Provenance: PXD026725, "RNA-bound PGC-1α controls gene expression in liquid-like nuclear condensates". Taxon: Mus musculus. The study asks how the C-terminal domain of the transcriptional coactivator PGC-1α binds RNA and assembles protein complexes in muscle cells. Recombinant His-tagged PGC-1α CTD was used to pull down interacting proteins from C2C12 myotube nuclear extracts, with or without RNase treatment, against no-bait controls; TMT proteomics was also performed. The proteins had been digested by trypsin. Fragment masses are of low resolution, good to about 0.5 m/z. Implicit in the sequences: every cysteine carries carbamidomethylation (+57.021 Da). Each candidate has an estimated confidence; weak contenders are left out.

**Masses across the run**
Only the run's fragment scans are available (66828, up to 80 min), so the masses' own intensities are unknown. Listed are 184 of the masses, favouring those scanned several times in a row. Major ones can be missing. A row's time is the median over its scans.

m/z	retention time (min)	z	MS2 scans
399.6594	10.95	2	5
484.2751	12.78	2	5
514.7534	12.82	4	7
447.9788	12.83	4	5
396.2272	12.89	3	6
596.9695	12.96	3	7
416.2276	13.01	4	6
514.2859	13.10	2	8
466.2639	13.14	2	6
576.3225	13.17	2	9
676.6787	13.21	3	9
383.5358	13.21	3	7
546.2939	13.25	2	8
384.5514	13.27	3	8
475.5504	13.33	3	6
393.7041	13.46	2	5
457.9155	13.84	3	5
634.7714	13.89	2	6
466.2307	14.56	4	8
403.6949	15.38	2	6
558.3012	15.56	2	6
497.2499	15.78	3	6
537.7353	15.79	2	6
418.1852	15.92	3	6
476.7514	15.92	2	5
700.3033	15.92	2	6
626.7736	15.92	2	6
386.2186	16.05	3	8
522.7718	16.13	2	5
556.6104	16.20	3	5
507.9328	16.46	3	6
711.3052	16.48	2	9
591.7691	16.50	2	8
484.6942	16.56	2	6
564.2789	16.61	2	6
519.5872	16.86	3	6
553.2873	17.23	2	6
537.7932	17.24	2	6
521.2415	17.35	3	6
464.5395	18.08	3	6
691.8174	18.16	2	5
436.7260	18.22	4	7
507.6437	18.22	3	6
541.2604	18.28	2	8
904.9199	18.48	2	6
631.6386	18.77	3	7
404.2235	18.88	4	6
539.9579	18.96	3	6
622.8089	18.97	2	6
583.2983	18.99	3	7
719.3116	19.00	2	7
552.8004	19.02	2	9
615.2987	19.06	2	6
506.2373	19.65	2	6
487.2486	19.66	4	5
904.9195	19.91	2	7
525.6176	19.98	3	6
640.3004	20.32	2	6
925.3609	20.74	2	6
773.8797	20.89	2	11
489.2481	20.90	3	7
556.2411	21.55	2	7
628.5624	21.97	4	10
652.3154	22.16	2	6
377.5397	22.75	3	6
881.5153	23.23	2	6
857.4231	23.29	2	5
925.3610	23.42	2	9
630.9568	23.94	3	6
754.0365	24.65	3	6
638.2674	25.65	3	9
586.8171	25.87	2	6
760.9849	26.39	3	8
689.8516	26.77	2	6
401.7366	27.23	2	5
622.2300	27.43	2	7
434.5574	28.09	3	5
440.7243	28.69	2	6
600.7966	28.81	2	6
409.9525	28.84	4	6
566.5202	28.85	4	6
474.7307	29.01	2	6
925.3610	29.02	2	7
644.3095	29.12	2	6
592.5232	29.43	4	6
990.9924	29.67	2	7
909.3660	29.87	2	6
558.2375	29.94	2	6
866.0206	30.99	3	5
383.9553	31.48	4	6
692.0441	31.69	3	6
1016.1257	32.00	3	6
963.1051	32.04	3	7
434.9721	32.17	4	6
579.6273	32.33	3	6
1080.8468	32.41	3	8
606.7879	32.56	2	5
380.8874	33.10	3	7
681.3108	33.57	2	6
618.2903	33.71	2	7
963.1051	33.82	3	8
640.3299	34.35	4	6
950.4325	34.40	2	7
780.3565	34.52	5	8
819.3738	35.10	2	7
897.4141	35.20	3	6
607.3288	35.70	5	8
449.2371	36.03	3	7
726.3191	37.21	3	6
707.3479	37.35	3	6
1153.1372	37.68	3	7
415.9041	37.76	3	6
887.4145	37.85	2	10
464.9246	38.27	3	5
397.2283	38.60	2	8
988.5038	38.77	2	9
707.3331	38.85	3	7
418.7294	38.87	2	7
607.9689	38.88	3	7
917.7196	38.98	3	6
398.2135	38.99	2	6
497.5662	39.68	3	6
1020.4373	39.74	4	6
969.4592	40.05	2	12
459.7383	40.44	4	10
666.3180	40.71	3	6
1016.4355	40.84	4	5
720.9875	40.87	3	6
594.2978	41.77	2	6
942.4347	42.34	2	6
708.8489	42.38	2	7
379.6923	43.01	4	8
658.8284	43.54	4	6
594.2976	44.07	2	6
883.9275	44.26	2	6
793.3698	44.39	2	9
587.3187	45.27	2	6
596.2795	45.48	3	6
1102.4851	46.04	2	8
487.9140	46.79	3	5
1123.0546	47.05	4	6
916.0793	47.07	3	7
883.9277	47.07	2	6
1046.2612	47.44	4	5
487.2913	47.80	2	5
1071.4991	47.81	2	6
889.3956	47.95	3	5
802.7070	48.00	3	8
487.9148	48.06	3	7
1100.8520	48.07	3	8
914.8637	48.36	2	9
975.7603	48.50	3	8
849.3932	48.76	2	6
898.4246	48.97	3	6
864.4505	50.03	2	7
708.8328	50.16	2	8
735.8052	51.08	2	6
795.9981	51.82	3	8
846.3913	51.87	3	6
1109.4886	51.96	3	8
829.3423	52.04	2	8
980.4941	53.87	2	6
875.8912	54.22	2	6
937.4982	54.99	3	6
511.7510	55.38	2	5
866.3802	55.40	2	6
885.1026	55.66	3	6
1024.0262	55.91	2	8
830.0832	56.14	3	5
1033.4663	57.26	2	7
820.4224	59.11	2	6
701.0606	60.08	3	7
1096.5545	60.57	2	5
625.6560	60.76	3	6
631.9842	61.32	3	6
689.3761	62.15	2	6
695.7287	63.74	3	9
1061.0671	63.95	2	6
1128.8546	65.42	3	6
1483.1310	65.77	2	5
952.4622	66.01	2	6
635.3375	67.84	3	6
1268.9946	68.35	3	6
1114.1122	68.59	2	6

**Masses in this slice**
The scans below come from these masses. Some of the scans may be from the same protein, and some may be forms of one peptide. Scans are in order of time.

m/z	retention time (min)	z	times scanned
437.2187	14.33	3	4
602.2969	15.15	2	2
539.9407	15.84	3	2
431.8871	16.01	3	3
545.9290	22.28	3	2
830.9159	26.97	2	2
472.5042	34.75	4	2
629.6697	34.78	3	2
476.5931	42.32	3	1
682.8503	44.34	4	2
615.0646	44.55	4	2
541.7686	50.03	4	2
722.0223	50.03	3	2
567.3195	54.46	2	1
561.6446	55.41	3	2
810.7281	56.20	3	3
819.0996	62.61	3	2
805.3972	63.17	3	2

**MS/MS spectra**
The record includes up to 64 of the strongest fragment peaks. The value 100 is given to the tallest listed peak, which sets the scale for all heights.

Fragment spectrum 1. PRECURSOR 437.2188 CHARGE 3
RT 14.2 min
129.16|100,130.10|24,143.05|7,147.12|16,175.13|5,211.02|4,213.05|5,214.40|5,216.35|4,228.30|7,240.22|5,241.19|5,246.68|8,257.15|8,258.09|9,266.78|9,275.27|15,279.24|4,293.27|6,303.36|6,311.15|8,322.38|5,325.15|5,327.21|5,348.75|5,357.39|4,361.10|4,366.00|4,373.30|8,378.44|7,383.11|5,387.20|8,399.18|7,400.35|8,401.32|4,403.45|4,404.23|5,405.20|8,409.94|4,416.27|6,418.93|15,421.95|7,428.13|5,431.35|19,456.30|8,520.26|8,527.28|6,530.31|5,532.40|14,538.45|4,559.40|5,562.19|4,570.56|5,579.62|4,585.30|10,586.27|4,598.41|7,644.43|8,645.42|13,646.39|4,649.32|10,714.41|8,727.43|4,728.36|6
Proposed peptide: SM(ox)REEETGVKK [99%]
Source protein: Interferon-activable protein 211 (Ifi211, P0DOV1)
Fragment annotation: y1-H2O (129.16) | y4 (431.35) | y1 (147.12) | y2 (275.27) | y5 (532.40) | b5 (649.32) | y5++ (266.78) | b3-H2O (373.30) | b4 (520.26) | b5++ (325.15)

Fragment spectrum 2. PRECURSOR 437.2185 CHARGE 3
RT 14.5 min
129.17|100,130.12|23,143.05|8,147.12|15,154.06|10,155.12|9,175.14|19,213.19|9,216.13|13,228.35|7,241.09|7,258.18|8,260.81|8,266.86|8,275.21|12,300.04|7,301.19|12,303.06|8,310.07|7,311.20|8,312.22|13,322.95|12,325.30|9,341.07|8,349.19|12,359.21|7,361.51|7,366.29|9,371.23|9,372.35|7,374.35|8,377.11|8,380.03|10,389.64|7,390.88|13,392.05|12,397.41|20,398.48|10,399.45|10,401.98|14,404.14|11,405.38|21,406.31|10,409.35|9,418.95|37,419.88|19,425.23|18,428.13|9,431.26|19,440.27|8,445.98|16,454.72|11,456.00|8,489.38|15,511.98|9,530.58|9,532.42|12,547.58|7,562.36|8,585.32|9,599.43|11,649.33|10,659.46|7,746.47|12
The same precursor as scan 1 and at about the same time. The peaks in common include scan 1's b5, b5++, y1, y2, y4, y5 and y5++.
Proposed peptide: SM(ox)REEETGVKK [99%]
Source protein: Interferon-activable protein 211 (Ifi211, P0DOV1)
Fragment annotation: y1-H2O (129.17) | y4 (431.26) | y1 (147.12) | y5 (532.42) | y2 (275.21) | b5 (649.33) | b5++ (325.30) | b7++ (440.27) | b4++ (260.81) | y3 (374.35) | y5++ (266.86) | b6++ (389.64)

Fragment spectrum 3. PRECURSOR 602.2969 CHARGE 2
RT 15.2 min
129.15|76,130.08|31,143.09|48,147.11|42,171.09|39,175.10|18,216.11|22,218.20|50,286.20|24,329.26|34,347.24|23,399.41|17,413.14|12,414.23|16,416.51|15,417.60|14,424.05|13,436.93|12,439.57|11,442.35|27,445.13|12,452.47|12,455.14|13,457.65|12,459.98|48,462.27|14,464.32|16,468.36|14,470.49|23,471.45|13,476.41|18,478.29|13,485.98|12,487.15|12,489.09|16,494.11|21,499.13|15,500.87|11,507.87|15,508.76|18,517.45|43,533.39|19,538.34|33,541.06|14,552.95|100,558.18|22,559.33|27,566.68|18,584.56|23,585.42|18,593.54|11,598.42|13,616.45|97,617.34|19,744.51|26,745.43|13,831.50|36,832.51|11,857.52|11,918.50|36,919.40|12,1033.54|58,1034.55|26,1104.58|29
Proposed peptide: VADSSKGPDEAK [99%]
Source protein: Heterogeneous nuclear ribonucleoprotein Q (Syncrip, Q7TMK9)
Fragment annotation: y11++ (552.95) | y6 (616.45) | y1-H2O (129.15) | y10 (1033.54) | y2 (218.20) | a2 (143.09) | y9++ (459.98) | y10++ (517.45) | y1 (147.11) | b2 (171.09) | y8 (831.50) | y9 (918.50) | y3-H2O (329.26) | y11 (1104.58) | y5 (559.33) | b5-H2O (442.35) | y10 isotope (1034.55) | y7 (744.51) | b3 (286.20) | y3 (347.24) | y6 isotope (617.34) | y8++ (416.51) | y4 (462.27) | y7 isotope (745.43) | y9 isotope (919.40) | parent-H2O++ (593.54) | y8 isotope (832.51) | b9 (857.52)

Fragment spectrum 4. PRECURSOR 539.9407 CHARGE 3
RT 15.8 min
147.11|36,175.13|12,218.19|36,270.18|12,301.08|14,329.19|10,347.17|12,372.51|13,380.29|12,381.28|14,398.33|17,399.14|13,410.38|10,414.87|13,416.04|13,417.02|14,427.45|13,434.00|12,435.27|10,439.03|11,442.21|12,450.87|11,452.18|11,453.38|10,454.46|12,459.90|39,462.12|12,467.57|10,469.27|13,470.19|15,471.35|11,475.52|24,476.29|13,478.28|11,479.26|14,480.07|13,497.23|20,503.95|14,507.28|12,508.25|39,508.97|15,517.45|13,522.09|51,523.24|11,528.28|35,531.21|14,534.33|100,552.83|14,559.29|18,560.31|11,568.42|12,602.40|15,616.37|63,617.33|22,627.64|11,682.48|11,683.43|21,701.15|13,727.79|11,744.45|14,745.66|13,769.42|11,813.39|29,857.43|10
Compared with scan 3, this peptide measures about 414.22 Da heavier. Shared peaks include scan 3's y2, y3, y5, y6, y7, y9++, y10++ and y11++.
Proposed peptide: QGTKVADSSKGPDEAK [99%]
Source protein: Heterogeneous nuclear ribonucleoprotein Q (Syncrip, Q7TMK9)
Fragment annotation: parent-H2O+++ (534.33) | y6 (616.37) | y9++ (459.90) | y10-H2O++ (508.25) | y1 (147.11) | y2 (218.19) | y6 isotope (617.33) | y5 (559.29) | y12++ (602.40) | y7 (744.45) | y11++ (552.83) | b14++ (701.15) | y10++ (517.45) | b3-NH3 (270.18) | y3 (347.17) | b8-H2O (769.42)

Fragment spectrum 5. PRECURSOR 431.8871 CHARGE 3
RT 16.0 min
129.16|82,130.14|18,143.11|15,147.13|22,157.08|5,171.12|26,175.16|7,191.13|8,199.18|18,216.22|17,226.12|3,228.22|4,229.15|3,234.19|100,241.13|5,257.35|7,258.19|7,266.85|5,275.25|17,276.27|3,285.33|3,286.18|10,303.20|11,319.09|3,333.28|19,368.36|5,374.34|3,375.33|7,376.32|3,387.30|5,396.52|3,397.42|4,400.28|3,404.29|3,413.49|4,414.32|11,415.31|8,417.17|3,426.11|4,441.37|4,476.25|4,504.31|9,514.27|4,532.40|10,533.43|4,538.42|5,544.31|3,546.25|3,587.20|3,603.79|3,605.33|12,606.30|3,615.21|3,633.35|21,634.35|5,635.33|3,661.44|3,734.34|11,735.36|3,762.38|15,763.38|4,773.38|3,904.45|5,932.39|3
Against scan 2, the neutral mass is about 15.99 Da lighter. Shared peaks include scan 2's y1, y2, y3, y5 and y5++. Shifted by that mass: scan 2's b5 to 633.35.
Proposed peptide: SMREEETGVKK [99%]
Source protein: Interferon-activable protein 211 (Ifi211, P0DOV1)
Fragment annotation: y1-H2O (129.16) | y1 (147.13) | b5 (633.35) | y2 (275.25) | y4++ (216.22) | b6 (762.38) | a5 (605.33) | y4-NH3 (414.32) | y5 (532.40) | b4 (504.31) | a2 (191.13) | b3 (375.33) | y9++ (538.42) | b5 isotope (634.35) | y5++ (266.85) | y5 isotope (533.43) | b6 isotope (763.38) | y3 (374.34) | y6 (661.44)

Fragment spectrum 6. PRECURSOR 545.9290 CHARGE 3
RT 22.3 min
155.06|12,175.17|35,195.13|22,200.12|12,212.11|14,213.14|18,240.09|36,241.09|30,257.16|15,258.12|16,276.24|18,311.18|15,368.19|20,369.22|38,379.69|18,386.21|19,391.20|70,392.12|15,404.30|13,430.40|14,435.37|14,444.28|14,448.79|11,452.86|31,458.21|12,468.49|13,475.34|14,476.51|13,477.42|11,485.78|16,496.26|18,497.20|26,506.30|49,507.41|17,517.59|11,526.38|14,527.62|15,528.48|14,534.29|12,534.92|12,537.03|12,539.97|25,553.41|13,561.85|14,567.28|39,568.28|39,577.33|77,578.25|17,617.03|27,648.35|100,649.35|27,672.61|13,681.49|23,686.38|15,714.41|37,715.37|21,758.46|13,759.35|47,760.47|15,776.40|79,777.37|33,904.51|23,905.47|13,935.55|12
Proposed peptide: QEQQAFKQAADSER [99%]
Source protein: Cytoskeleton-associated protein 4 (Ckap4, Q8BMK4)
Fragment annotation: y6 (648.35) | y7 (776.40) | y5 (577.33) | y3 (391.20) | y4 (506.30) | b5-H2O (567.28) | b6-H2O (714.41) | y1 (175.17) | y7 isotope (777.37) | y8++ (452.86) | y6 isotope (649.35) | b4-NH3 (497.20) | y8 (904.51) | b3-H2O (368.19) | b3 (386.21) | b4-H2O (496.26) | y4 isotope (507.41) | y5 isotope (578.25) | b2 (258.12) | y3 isotope (392.12) | y10++ (561.85) | y9++ (526.38) | y8 isotope (905.47)

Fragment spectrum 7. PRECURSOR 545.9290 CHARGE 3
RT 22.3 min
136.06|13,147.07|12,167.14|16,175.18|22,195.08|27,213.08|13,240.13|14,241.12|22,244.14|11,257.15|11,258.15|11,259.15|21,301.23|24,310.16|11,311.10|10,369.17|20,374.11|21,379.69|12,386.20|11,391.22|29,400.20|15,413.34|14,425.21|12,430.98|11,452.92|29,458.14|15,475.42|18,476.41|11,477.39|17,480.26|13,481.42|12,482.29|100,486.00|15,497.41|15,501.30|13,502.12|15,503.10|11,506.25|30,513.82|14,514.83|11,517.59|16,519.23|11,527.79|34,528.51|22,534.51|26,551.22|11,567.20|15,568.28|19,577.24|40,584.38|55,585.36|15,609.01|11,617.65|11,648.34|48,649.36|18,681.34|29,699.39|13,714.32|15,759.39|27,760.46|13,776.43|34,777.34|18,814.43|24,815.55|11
Same precursor as scan 6 and at about the same time. Recurring here: scan 6's b3, y1, y3, y4, y5, y6, y7 and y8++.
Proposed peptide: QEQQAFKQAADSER [99%]
Source protein: Cytoskeleton-associated protein 4 (Ckap4, Q8BMK4)
Fragment annotation: y6 (648.34) | y5 (577.24) | y7 (776.43) | y4 (506.25) | y3 (391.22) | y8++ (452.92) | y1 (175.18) | b2-NH3 (241.12) | b5-NH3 (568.28) | y7 isotope (777.34) | y6 isotope (649.36) | b6-H2O (714.32) | b2-H2O (240.13) | b7++ (430.98) | b3 (386.20)

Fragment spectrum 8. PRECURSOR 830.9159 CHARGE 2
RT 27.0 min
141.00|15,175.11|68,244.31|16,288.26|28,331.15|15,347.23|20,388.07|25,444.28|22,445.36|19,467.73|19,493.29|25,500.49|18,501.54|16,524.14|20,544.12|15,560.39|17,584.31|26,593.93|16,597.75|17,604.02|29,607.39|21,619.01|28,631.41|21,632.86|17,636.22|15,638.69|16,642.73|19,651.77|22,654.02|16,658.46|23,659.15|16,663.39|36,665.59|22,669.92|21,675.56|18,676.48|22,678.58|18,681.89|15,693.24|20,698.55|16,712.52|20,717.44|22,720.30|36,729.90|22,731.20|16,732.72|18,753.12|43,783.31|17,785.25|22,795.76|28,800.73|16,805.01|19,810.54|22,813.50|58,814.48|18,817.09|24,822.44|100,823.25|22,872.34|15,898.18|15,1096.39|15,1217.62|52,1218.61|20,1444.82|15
Proposed peptide: SEESSSRLPEDIRR [95%]
Source protein: Cytoskeleton-associated protein 4 (Ckap4, Q8BMK4)
Fragment annotation: y1 (175.11) | b11 (1217.62) | y11++ (658.46) | y3 (444.28) | y6 (785.25) | b6 (607.39) | b11 isotope (1218.61) | y12 (1444.82) | y2 (331.15)

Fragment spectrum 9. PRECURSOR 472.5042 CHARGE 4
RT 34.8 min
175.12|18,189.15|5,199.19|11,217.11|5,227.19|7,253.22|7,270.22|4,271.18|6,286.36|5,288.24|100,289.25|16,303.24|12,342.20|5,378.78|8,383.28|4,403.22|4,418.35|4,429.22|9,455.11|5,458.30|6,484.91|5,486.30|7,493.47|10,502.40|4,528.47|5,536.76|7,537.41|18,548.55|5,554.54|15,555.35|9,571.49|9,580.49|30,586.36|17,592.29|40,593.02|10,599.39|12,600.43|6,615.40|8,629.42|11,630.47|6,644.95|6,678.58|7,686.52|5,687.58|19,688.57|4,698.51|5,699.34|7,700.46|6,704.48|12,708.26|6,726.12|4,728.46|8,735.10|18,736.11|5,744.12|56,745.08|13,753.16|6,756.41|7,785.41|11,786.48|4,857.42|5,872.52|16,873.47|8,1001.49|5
Proposed peptide: LLRSEESSSRLPEDIR [99%]
Source protein: Cytoskeleton-associated protein 4 (Ckap4, Q8BMK4)
Fragment annotation: y2 (288.24) | y13-H2O++ (744.12) | y15+++ (592.29) | y10++ (580.49) | y1 (175.12) | y14+++ (554.54) | b5 (599.39) | y5 (629.42) | a2 (199.19) | y8++ (493.47) | y10-H2O++ or a5 (571.49) | b6 (728.46) | b2 (227.19) | y9++ (536.76) | b12++ (678.58) | y13++ (753.16) | y11++ (644.95) | y2-NH3 (271.18) | b5 isotope (600.43) | y2-H2O (270.22) | b3 (383.28) | y3 (403.22)

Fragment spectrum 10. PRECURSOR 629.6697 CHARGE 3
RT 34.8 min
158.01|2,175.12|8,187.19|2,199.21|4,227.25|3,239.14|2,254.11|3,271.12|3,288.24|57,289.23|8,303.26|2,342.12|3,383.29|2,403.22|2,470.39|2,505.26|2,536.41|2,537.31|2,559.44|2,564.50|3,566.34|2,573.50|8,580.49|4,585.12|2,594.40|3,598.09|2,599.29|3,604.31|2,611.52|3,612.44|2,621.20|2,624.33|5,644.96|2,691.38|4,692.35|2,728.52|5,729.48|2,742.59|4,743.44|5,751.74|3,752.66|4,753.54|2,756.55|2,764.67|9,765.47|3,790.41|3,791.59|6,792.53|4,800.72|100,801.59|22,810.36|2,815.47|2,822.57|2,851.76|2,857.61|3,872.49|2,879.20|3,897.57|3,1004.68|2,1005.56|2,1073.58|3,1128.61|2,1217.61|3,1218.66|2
The same neutral mass as scan 9, at another charge and at about the same time. The peaks in common include that scan's b2, b3, b5, b6, y1, y2, y3 and y10++.
Proposed peptide: LLRSEESSSRLPEDIR [99%]
Source protein: Cytoskeleton-associated protein 4 (Ckap4, Q8BMK4)
Fragment annotation: b14++ (800.72) | y2 (288.24) | y1 (175.12) | b10++ (573.50) | b6 (728.52) | y10++ (580.49) | y6 (742.59) | a2 (199.21) | b2 (227.25) | b5 (599.29) | b6 isotope (729.48) | b3 (383.29) | y3 (403.22)

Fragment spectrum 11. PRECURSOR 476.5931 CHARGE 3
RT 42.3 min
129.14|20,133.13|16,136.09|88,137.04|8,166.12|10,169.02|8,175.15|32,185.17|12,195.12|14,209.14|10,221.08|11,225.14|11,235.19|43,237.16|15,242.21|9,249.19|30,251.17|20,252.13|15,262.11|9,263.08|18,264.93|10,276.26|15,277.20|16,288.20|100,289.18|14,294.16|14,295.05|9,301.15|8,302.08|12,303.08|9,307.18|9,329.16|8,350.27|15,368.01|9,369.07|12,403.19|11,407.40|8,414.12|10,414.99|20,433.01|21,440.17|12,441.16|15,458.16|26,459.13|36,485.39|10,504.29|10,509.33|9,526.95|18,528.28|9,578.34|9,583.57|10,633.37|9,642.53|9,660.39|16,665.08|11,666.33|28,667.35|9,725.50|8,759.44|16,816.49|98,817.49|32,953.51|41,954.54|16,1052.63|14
Proposed peptide: VYIVHGVQEDLR [99%]
Source protein: Exosome complex exonuclease RRP42 (Exosc7, Q9D0M0)
Fragment annotation: y2 (288.20) | y7 (816.49) | imm Y (136.09) | a2 (235.19) | y8 (953.51) | y7 isotope (817.49) | y1 (175.15) | y9++ (526.95) | b2 (263.08) | y6 (759.44) | y5 (660.39) | y8 isotope (954.54) | y9 (1052.63) | y11++ (665.08) | y3 (403.19) | y10++ (583.57) | b9-H2O++ (504.29)

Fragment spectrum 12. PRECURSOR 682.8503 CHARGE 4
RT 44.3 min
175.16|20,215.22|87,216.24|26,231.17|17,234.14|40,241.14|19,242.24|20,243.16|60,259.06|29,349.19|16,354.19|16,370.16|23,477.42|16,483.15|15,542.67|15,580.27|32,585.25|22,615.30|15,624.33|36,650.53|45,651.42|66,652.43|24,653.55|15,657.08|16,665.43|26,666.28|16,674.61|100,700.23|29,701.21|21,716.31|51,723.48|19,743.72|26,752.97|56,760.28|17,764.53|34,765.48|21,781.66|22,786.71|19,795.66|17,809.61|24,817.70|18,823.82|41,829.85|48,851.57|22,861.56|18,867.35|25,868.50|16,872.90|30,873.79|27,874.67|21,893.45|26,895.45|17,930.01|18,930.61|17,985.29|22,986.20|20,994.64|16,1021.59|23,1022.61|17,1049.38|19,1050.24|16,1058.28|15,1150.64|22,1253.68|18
Proposed peptide: LEEELQQLKVGAHGSEEGAVFKDSK [99%]
Source protein: Cytoskeleton-associated protein 4 (Ckap4, Q8BMK4)
Fragment annotation: a2 (215.22) | b2 (243.16) | y23+++ (829.85) | y2 (234.14) | y5 (624.33) | y21+++ (743.72) | y16++ (809.61) | y8 (851.57) | y3++ (175.16) | y6 (723.48) | y22+++ (786.71) | y18++ (930.01) | y12 (1253.68) | y15++ (760.28) | y3 (349.19) | y4 (477.42) | b3-H2O (354.19) | b4-H2O (483.15) | y20++ (1058.28)

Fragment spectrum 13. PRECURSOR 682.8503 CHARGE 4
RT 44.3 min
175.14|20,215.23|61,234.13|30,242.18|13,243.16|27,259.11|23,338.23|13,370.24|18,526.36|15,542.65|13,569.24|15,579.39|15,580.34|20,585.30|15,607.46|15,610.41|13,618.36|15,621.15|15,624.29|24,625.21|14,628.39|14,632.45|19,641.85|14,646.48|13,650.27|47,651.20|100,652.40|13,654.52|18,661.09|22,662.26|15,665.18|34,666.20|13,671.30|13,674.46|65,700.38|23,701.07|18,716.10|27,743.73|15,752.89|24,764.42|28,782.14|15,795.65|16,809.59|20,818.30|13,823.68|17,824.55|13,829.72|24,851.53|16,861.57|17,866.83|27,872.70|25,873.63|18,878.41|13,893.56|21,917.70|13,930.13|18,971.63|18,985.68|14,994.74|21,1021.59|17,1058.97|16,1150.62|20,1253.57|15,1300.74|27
The same precursor as scan 12 and at about the same time. The peaks in common include scan 12's y2, y3++, y5, y8, y12, y16++, y18++ and y23+++.
Proposed peptide: LEEELQQLKVGAHGSEEGAVFKDSK [99%]
Source protein: Cytoskeleton-associated protein 4 (Ckap4, Q8BMK4)
Fragment annotation: a2 (215.23) | y2 (234.13) | b2 (243.16) | y23+++ (829.72) | y5 (624.29) | b12-H2O++ (661.09) | y16++ (809.59) | y3++ (175.14) | y18++ (930.13) | b24+++ (861.57) | y8 (851.53) | y12 (1253.57)

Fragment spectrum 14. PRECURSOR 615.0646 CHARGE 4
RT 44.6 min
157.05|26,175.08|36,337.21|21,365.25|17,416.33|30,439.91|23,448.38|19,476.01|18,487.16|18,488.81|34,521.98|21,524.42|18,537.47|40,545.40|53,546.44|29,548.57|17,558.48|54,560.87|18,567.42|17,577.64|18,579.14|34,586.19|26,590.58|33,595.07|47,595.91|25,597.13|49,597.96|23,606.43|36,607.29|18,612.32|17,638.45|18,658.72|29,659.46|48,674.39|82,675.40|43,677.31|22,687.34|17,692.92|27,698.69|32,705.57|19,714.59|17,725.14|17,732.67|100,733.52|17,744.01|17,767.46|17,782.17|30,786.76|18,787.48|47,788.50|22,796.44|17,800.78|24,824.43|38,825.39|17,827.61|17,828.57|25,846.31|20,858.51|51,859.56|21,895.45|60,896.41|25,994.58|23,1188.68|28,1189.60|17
Proposed peptide: VGAHGSEEGAVFKDSKALEELQR [99%]
Source protein: Cytoskeleton-associated protein 4 (Ckap4, Q8BMK4)
Fragment annotation: y12++ (732.67) | y5 (674.39) | b10 (895.45) | y4 (545.40) | y7 (858.51) | y6 (787.48) | y10++ (595.07) | y5 isotope (675.40) | y9++ (537.47) | b9 (824.43) | y1 (175.08) | y12+++ or b11-H2O++ (488.81) | y19+++ (698.69) | y13++ (782.17) | y3 (416.33) | y10 (1188.68) | b14++ (692.92) | b2 (157.05) | b10 isotope (896.41) | b16++ (800.78) | b11 (994.58) | y11+++ (439.91) | y6 isotope (788.50) | y13+++ (521.98) | y7 isotope (859.56) | a4 (337.21) | y15++ (846.31) | b10++ (448.38) | b7 or b19+++ (638.45) | y10 isotope (1189.60) | a9 (796.44) | b4 (365.25) | b9 isotope (825.39) | b8 (767.46)

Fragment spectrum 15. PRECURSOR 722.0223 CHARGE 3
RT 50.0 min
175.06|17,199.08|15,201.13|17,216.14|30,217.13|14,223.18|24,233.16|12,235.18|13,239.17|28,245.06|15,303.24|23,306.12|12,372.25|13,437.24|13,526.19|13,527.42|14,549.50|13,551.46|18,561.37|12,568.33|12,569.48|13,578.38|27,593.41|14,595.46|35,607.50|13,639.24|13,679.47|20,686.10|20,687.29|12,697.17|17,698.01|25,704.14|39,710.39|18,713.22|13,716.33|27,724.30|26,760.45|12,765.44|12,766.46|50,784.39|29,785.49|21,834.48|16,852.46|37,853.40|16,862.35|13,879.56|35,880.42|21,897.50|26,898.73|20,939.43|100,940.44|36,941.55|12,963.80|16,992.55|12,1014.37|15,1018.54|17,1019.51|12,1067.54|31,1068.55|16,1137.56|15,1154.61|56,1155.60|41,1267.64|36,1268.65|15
Proposed peptide: HTESLESLLSKSQEYEQR [99%]
Source protein: Cytoskeleton-associated protein 4 (Ckap4, Q8BMK4)
Fragment annotation: y7 (939.43) | y9 (1154.61) | b7-H2O (766.46) | y9 isotope (1155.60) | y6 (852.46) | y7 isotope (940.44) | y10 (1267.64) | y4 (595.46) | b8-H2O (879.56) | y8 (1067.54) | b7 (784.39) | b2 (239.17) | parent-H2O+++ (716.33) | y5 (724.30) | b8 (897.50) | y2 (303.24) | b8-H2O isotope (880.42) | y1 (175.06) | y8 isotope (1068.55) | y16++ (963.80) | y6 isotope (853.40) | y10 isotope (1268.65) | y9-NH3 (1137.56) | y17++ (1014.37) | b10++ (549.50) | b4-H2O (437.24) | b9-H2O (992.55) | b5 (568.33)

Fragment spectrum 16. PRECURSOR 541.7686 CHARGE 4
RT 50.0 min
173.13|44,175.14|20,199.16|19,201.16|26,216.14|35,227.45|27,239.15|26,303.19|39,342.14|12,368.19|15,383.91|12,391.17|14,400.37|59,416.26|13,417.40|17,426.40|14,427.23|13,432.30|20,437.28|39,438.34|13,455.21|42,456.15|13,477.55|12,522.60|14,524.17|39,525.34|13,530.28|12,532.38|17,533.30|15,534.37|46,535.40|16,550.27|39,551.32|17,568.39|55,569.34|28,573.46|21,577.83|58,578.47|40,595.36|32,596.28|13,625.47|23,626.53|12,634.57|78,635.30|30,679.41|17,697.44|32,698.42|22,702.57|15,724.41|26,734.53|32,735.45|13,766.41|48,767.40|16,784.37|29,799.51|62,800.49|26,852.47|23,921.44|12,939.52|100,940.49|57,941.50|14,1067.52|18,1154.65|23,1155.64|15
The same neutral mass as scan 15, in a different charge state and at about the same time. The peaks in common include scan 15's y1, y2, y4, y5, y6, y7, y8 and y9.
Proposed peptide: HTESLESLLSKSQEYEQR [99%]
Source protein: Cytoskeleton-associated protein 4 (Ckap4, Q8BMK4)
Fragment annotation: y7 (939.52) | y10++ (634.57) | y9++ (577.83) | y7 isotope (940.49) | b5 (568.39) | b7-H2O (766.41) | y8++ (534.37) | b4 (455.21) | y2 (303.19) | b4-H2O (437.28) | b14+++ (524.17) | b6 (697.44) | y12++ (734.53) | y4 (595.36) | b7 (784.37) | y5 (724.41) | b2 (239.15) | y9 (1154.65) | y6 (852.47) | y1 (175.14) | y3 (432.30) | y8 (1067.52) | b6-H2O (679.41) | b7-H2O isotope (767.40) | y9 isotope (1155.64) | b3 (368.19) | y4 isotope (596.28) | b4 isotope (456.15) | b4-H2O isotope (438.34) | y7-H2O (921.44)

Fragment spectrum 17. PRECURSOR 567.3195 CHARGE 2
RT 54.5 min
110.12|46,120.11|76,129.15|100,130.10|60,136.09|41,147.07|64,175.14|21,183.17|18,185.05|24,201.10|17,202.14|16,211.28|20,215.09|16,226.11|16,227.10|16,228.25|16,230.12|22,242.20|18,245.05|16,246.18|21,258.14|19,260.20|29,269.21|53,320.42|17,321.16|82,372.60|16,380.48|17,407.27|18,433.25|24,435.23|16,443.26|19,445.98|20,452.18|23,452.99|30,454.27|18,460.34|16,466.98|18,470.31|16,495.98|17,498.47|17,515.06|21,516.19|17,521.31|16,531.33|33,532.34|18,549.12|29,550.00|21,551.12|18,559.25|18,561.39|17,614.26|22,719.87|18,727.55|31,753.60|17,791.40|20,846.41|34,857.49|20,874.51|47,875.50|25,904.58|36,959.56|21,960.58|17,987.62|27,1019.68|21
Proposed peptide: NDLDRLFLK [99%]
Source protein: Cytoskeleton-associated protein 4 (Ckap4, Q8BMK4)
Fragment annotation: y1-H2O (129.15) | imm F (120.11) | y1 (147.07) | b7 (874.51) | y7 (904.58) | y7++ (452.99) | y2 (260.20) | b8 (987.62) | b7 isotope (875.50) | b2 (230.12) | b5 (614.26) | a8 (959.56) | y8 (1019.68) | y6 (791.40) | b7-NH3 (857.49) | y3 (407.27) | y2-H2O (242.20)

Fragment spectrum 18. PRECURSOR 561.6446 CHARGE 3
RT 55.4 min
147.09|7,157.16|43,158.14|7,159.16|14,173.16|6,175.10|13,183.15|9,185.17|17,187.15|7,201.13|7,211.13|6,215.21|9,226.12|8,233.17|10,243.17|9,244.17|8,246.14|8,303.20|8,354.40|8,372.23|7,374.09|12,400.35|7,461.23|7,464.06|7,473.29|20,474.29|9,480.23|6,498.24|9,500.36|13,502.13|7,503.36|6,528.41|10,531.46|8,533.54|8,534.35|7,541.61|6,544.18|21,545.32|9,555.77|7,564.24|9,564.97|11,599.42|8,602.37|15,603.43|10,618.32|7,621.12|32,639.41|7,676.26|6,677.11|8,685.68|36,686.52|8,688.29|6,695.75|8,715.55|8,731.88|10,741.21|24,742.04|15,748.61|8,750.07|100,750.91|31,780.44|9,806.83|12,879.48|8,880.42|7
Proposed peptide: ALEELQRQIEGLGAR [99%]
Source protein: Cytoskeleton-associated protein 4 (Ckap4, Q8BMK4)
Fragment annotation: y13++ (750.07) | a2 or y1-H2O (157.16) | y12++ (685.68) | y11++ (621.12) | y5 (473.29) | b2 (185.17) | y6 (602.37) | y1 (175.10) | y9++ or y13+++ (500.36) | y14++ (806.83) | y10++ (564.24) | y7 (715.55) | y3 (303.20) | y2 (246.14) | b9++ (541.61)

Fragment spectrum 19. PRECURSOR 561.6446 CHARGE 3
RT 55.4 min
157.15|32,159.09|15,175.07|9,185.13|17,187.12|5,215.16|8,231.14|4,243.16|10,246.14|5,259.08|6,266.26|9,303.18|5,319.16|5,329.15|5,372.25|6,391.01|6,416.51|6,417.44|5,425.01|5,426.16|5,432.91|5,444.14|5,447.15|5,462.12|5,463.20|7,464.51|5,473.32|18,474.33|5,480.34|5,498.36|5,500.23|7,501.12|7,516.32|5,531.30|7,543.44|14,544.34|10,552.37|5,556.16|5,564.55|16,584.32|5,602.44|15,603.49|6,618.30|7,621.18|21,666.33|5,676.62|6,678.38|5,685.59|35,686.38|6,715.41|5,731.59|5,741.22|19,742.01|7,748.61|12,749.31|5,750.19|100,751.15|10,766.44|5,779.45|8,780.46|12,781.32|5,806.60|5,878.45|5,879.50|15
The same precursor as scan 18 and at about the same time. Recurring here: that scan's y5, y6, y7, y10++, y11++, y12++, y13++ and y14++.
Proposed peptide: ALEELQRQIEGLGAR [99%]
Source protein: Cytoskeleton-associated protein 4 (Ckap4, Q8BMK4)
Fragment annotation: y13++ (750.19) | y12++ (685.59) | a2 or y1-H2O (157.15) | y11++ (621.18) | y5 (473.32) | b2 (185.13) | y10++ (564.55) | y6 (602.44) | y1 (175.07) | y6 isotope (603.49) | y5 isotope (474.33) | b6-H2O (666.33) | y6-H2O (584.32) | y3 (303.18) | y14++ (806.60) | y2 (246.14) | y7 (715.41)

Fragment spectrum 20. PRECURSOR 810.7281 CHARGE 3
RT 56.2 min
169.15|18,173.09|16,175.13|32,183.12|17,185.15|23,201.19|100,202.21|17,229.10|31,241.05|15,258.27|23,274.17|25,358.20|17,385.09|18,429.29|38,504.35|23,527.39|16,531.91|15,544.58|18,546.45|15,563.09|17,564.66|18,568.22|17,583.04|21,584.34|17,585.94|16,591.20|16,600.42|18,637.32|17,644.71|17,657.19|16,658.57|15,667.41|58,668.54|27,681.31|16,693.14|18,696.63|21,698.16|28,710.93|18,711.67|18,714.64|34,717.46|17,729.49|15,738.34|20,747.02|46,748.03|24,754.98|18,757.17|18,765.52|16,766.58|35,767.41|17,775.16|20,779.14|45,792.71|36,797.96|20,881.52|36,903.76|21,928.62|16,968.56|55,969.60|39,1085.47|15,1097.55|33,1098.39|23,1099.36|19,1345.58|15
Proposed peptide: DIEALKSSLQTM(ox)ESDVYTEVR [99%]
Source protein: Cytoskeleton-associated protein 4 (Ckap4, Q8BMK4)
Fragment annotation: a2 (201.19) | y5 (667.41) | y8 (968.56) | y8 isotope (969.60) | b4 (429.29) | y7 (881.52) | y6 or b14-H2O++ (766.58) | y9 (1097.55) | y1 (175.13) | b2 (229.10) | y5 isotope (668.54) | y2 (274.17) | y4 (504.35) | y9 isotope (1098.39) | b3 (358.20) | y11 (1345.58) | b12-H2O++ (658.57) | a7 (729.49)

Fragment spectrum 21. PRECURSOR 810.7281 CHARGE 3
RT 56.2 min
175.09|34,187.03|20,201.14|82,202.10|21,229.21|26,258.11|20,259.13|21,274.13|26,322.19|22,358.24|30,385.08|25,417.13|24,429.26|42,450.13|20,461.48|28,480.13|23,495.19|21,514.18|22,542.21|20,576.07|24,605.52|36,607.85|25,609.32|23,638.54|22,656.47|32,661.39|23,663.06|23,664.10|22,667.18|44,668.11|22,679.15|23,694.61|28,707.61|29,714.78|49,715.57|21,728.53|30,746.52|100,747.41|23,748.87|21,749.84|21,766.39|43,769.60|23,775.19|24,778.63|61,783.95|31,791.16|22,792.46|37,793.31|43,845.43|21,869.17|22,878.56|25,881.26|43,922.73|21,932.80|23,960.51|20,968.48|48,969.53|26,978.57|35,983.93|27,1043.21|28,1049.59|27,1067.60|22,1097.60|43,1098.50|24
Same precursor as scan 20 and at about the same time. Recurring here: that scan's b2, b3, b4, y1, y2, y8 and y9.
Proposed peptide: DIEALKSSLQTM(ox)ESDVYTEVR [99%]
Source protein: Cytoskeleton-associated protein 4 (Ckap4, Q8BMK4)
Fragment annotation: a2 (201.14) | y8 (968.48) | y5 or b12++ (667.18) | y9 (1097.60) | y6 (766.39) | y7 or y15++ (881.26) | b4 (429.26) | y1 (175.09) | b3 (358.24) | y2 (274.13) | b2 (229.21) | y8 isotope (969.53) | y9 isotope (1098.50) | b10-H2O (1067.60) | b5 (542.21)

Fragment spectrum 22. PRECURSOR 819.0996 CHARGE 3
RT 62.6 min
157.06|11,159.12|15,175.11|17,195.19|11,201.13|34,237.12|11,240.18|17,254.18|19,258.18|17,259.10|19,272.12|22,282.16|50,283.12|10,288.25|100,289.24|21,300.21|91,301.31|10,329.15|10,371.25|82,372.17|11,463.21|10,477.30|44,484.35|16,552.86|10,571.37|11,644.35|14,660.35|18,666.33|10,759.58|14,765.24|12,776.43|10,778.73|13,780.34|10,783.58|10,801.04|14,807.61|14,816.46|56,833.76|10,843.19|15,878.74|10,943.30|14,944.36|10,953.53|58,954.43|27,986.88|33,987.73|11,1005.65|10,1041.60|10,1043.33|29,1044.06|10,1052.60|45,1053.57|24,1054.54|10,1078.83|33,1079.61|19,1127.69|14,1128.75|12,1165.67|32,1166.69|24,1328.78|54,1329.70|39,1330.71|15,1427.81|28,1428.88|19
Against scan 11, the neutral mass is about 1027.52 Da heavier. Shared peaks include that scan's y1, y2, y5, y6, y7, y8 and y9.
Proposed peptide: (ac)-ASVALSEAEKVYIVHGVQEDLR [99%]
Source protein: Exosome complex exonuclease RRP42 (Exosc7, Q9D0M0)
Fragment annotation: y2 (288.25) | b3 (300.21) | b4 (371.25) | y8 (953.53) | y7 (816.46) | y11 (1328.78) | b3-H2O (282.16) | y9 (1052.60) | y11 isotope (1329.70) | b2 (201.13) | y19++ (1078.83) | y17++ (986.88) | y10 (1165.67) | y18++ (1043.33) | y12 (1427.81) | y8 isotope (954.43) | y9 isotope (1053.57) | y10 isotope (1166.69) | a3 (272.12) | y12 isotope (1428.88) | y5 (660.35) | y1 (175.11) | b5 (484.35) | y14++ (843.19) | y6 (759.58) | b11 (1127.69) | y16++ (943.30) | y13++ (778.73) | b11 isotope (1128.75) | b4 isotope (372.17) | b6 (571.37) | y1-H2O (157.06) | y15++ (878.74)

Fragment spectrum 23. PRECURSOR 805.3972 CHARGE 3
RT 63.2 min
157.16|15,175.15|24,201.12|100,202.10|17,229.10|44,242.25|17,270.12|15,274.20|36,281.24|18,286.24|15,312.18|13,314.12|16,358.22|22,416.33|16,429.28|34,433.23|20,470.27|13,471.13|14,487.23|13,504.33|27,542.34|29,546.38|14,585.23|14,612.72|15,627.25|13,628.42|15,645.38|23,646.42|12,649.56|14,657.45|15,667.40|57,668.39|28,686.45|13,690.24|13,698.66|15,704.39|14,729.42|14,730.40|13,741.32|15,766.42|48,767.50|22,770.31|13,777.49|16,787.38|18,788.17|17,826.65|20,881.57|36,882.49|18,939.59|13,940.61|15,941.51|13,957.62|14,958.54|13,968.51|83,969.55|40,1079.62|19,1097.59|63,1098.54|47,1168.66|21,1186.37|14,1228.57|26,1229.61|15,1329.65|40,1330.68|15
Relative to scan 20, the neutral mass is about 15.99 Da lighter. Recurring here: that scan's b4, y1, y2, y4, y5, y7, y8 and y9. Moved by the same mass: scan 20's y11 to 1329.65.
Proposed peptide: DIEALKSSLQTMESDVYTEVR [99%]
Source protein: Cytoskeleton-associated protein 4 (Ckap4, Q8BMK4)
Fragment annotation: a2 (201.12) | y8 (968.51) | y9 (1097.59) | y5 (667.40) | y6 (766.42) | y9 isotope (1098.54) | b2 (229.10) | y8 isotope (969.55) | y11 (1329.65) | y2 (274.20) | y7 (881.57) | b4 (429.28) | b5 (542.34) | y5 isotope (668.39) | y4 (504.33) | y10 (1228.57) | y1 (175.15) | b3 (358.22) | b11-H2O (1168.66) | y7 isotope (882.49) | b9-NH3 (940.61) | y10 isotope (1229.61) | y11 isotope (1330.68) | y1-H2O (157.16) | b9 (957.62) | b9-H2O (939.59) | y18+++ (686.45)

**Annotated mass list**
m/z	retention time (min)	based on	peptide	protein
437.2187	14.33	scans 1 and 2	SM(ox)REEETGVKK	Ifi211
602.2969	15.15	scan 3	VADSSKGPDEAK	Syncrip
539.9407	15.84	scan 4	QGTKVADSSKGPDEAK	Syncrip
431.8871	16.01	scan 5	SMREEETGVKK	Ifi211
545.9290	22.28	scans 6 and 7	QEQQAFKQAADSER	Ckap4
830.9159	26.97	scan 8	SEESSSRLPEDIRR	Ckap4
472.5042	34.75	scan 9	LLRSEESSSRLPEDIR	Ckap4
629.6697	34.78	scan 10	LLRSEESSSRLPEDIR	Ckap4
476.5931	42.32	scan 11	VYIVHGVQEDLR	Exosc7
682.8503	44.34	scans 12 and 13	LEEELQQLKVGAHGSEEGAVFKDSK	Ckap4
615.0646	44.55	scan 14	VGAHGSEEGAVFKDSKALEELQR	Ckap4
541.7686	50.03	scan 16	HTESLESLLSKSQEYEQR	Ckap4
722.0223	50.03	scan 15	HTESLESLLSKSQEYEQR	Ckap4
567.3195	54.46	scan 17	NDLDRLFLK	Ckap4
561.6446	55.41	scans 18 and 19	ALEELQRQIEGLGAR	Ckap4
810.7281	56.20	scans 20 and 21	DIEALKSSLQTM(ox)ESDVYTEVR	Ckap4
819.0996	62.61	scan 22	(ac)-ASVALSEAEKVYIVHGVQEDLR	Exosc7
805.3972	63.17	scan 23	DIEALKSSLQTMESDVYTEVR	Ckap4

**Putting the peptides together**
- Scans 3 and 4: 2 peptides of Heterogeneous nuclear ribonucleoprotein Q (Syncrip, Q7TMK9). These scans cover residues 108-123 of its 623 residues.
- Scans 6, 7, 8, 9, 10, 12, 13, 14, 15, 16, 17, 18, 19, 20, 21 and 23: 9 peptides of Cytoskeleton-associated protein 4 (Ckap4, Q8BMK4). These scans cover residues 286-306, 313-326, 336-392, 410-427 and 559-567 of its 575 residues.
- Scans 11 and 22: 2 peptides of Exosome complex exonuclease RRP42 (Exosc7, Q9D0M0). These scans cover residues 2-23 of its 291 residues.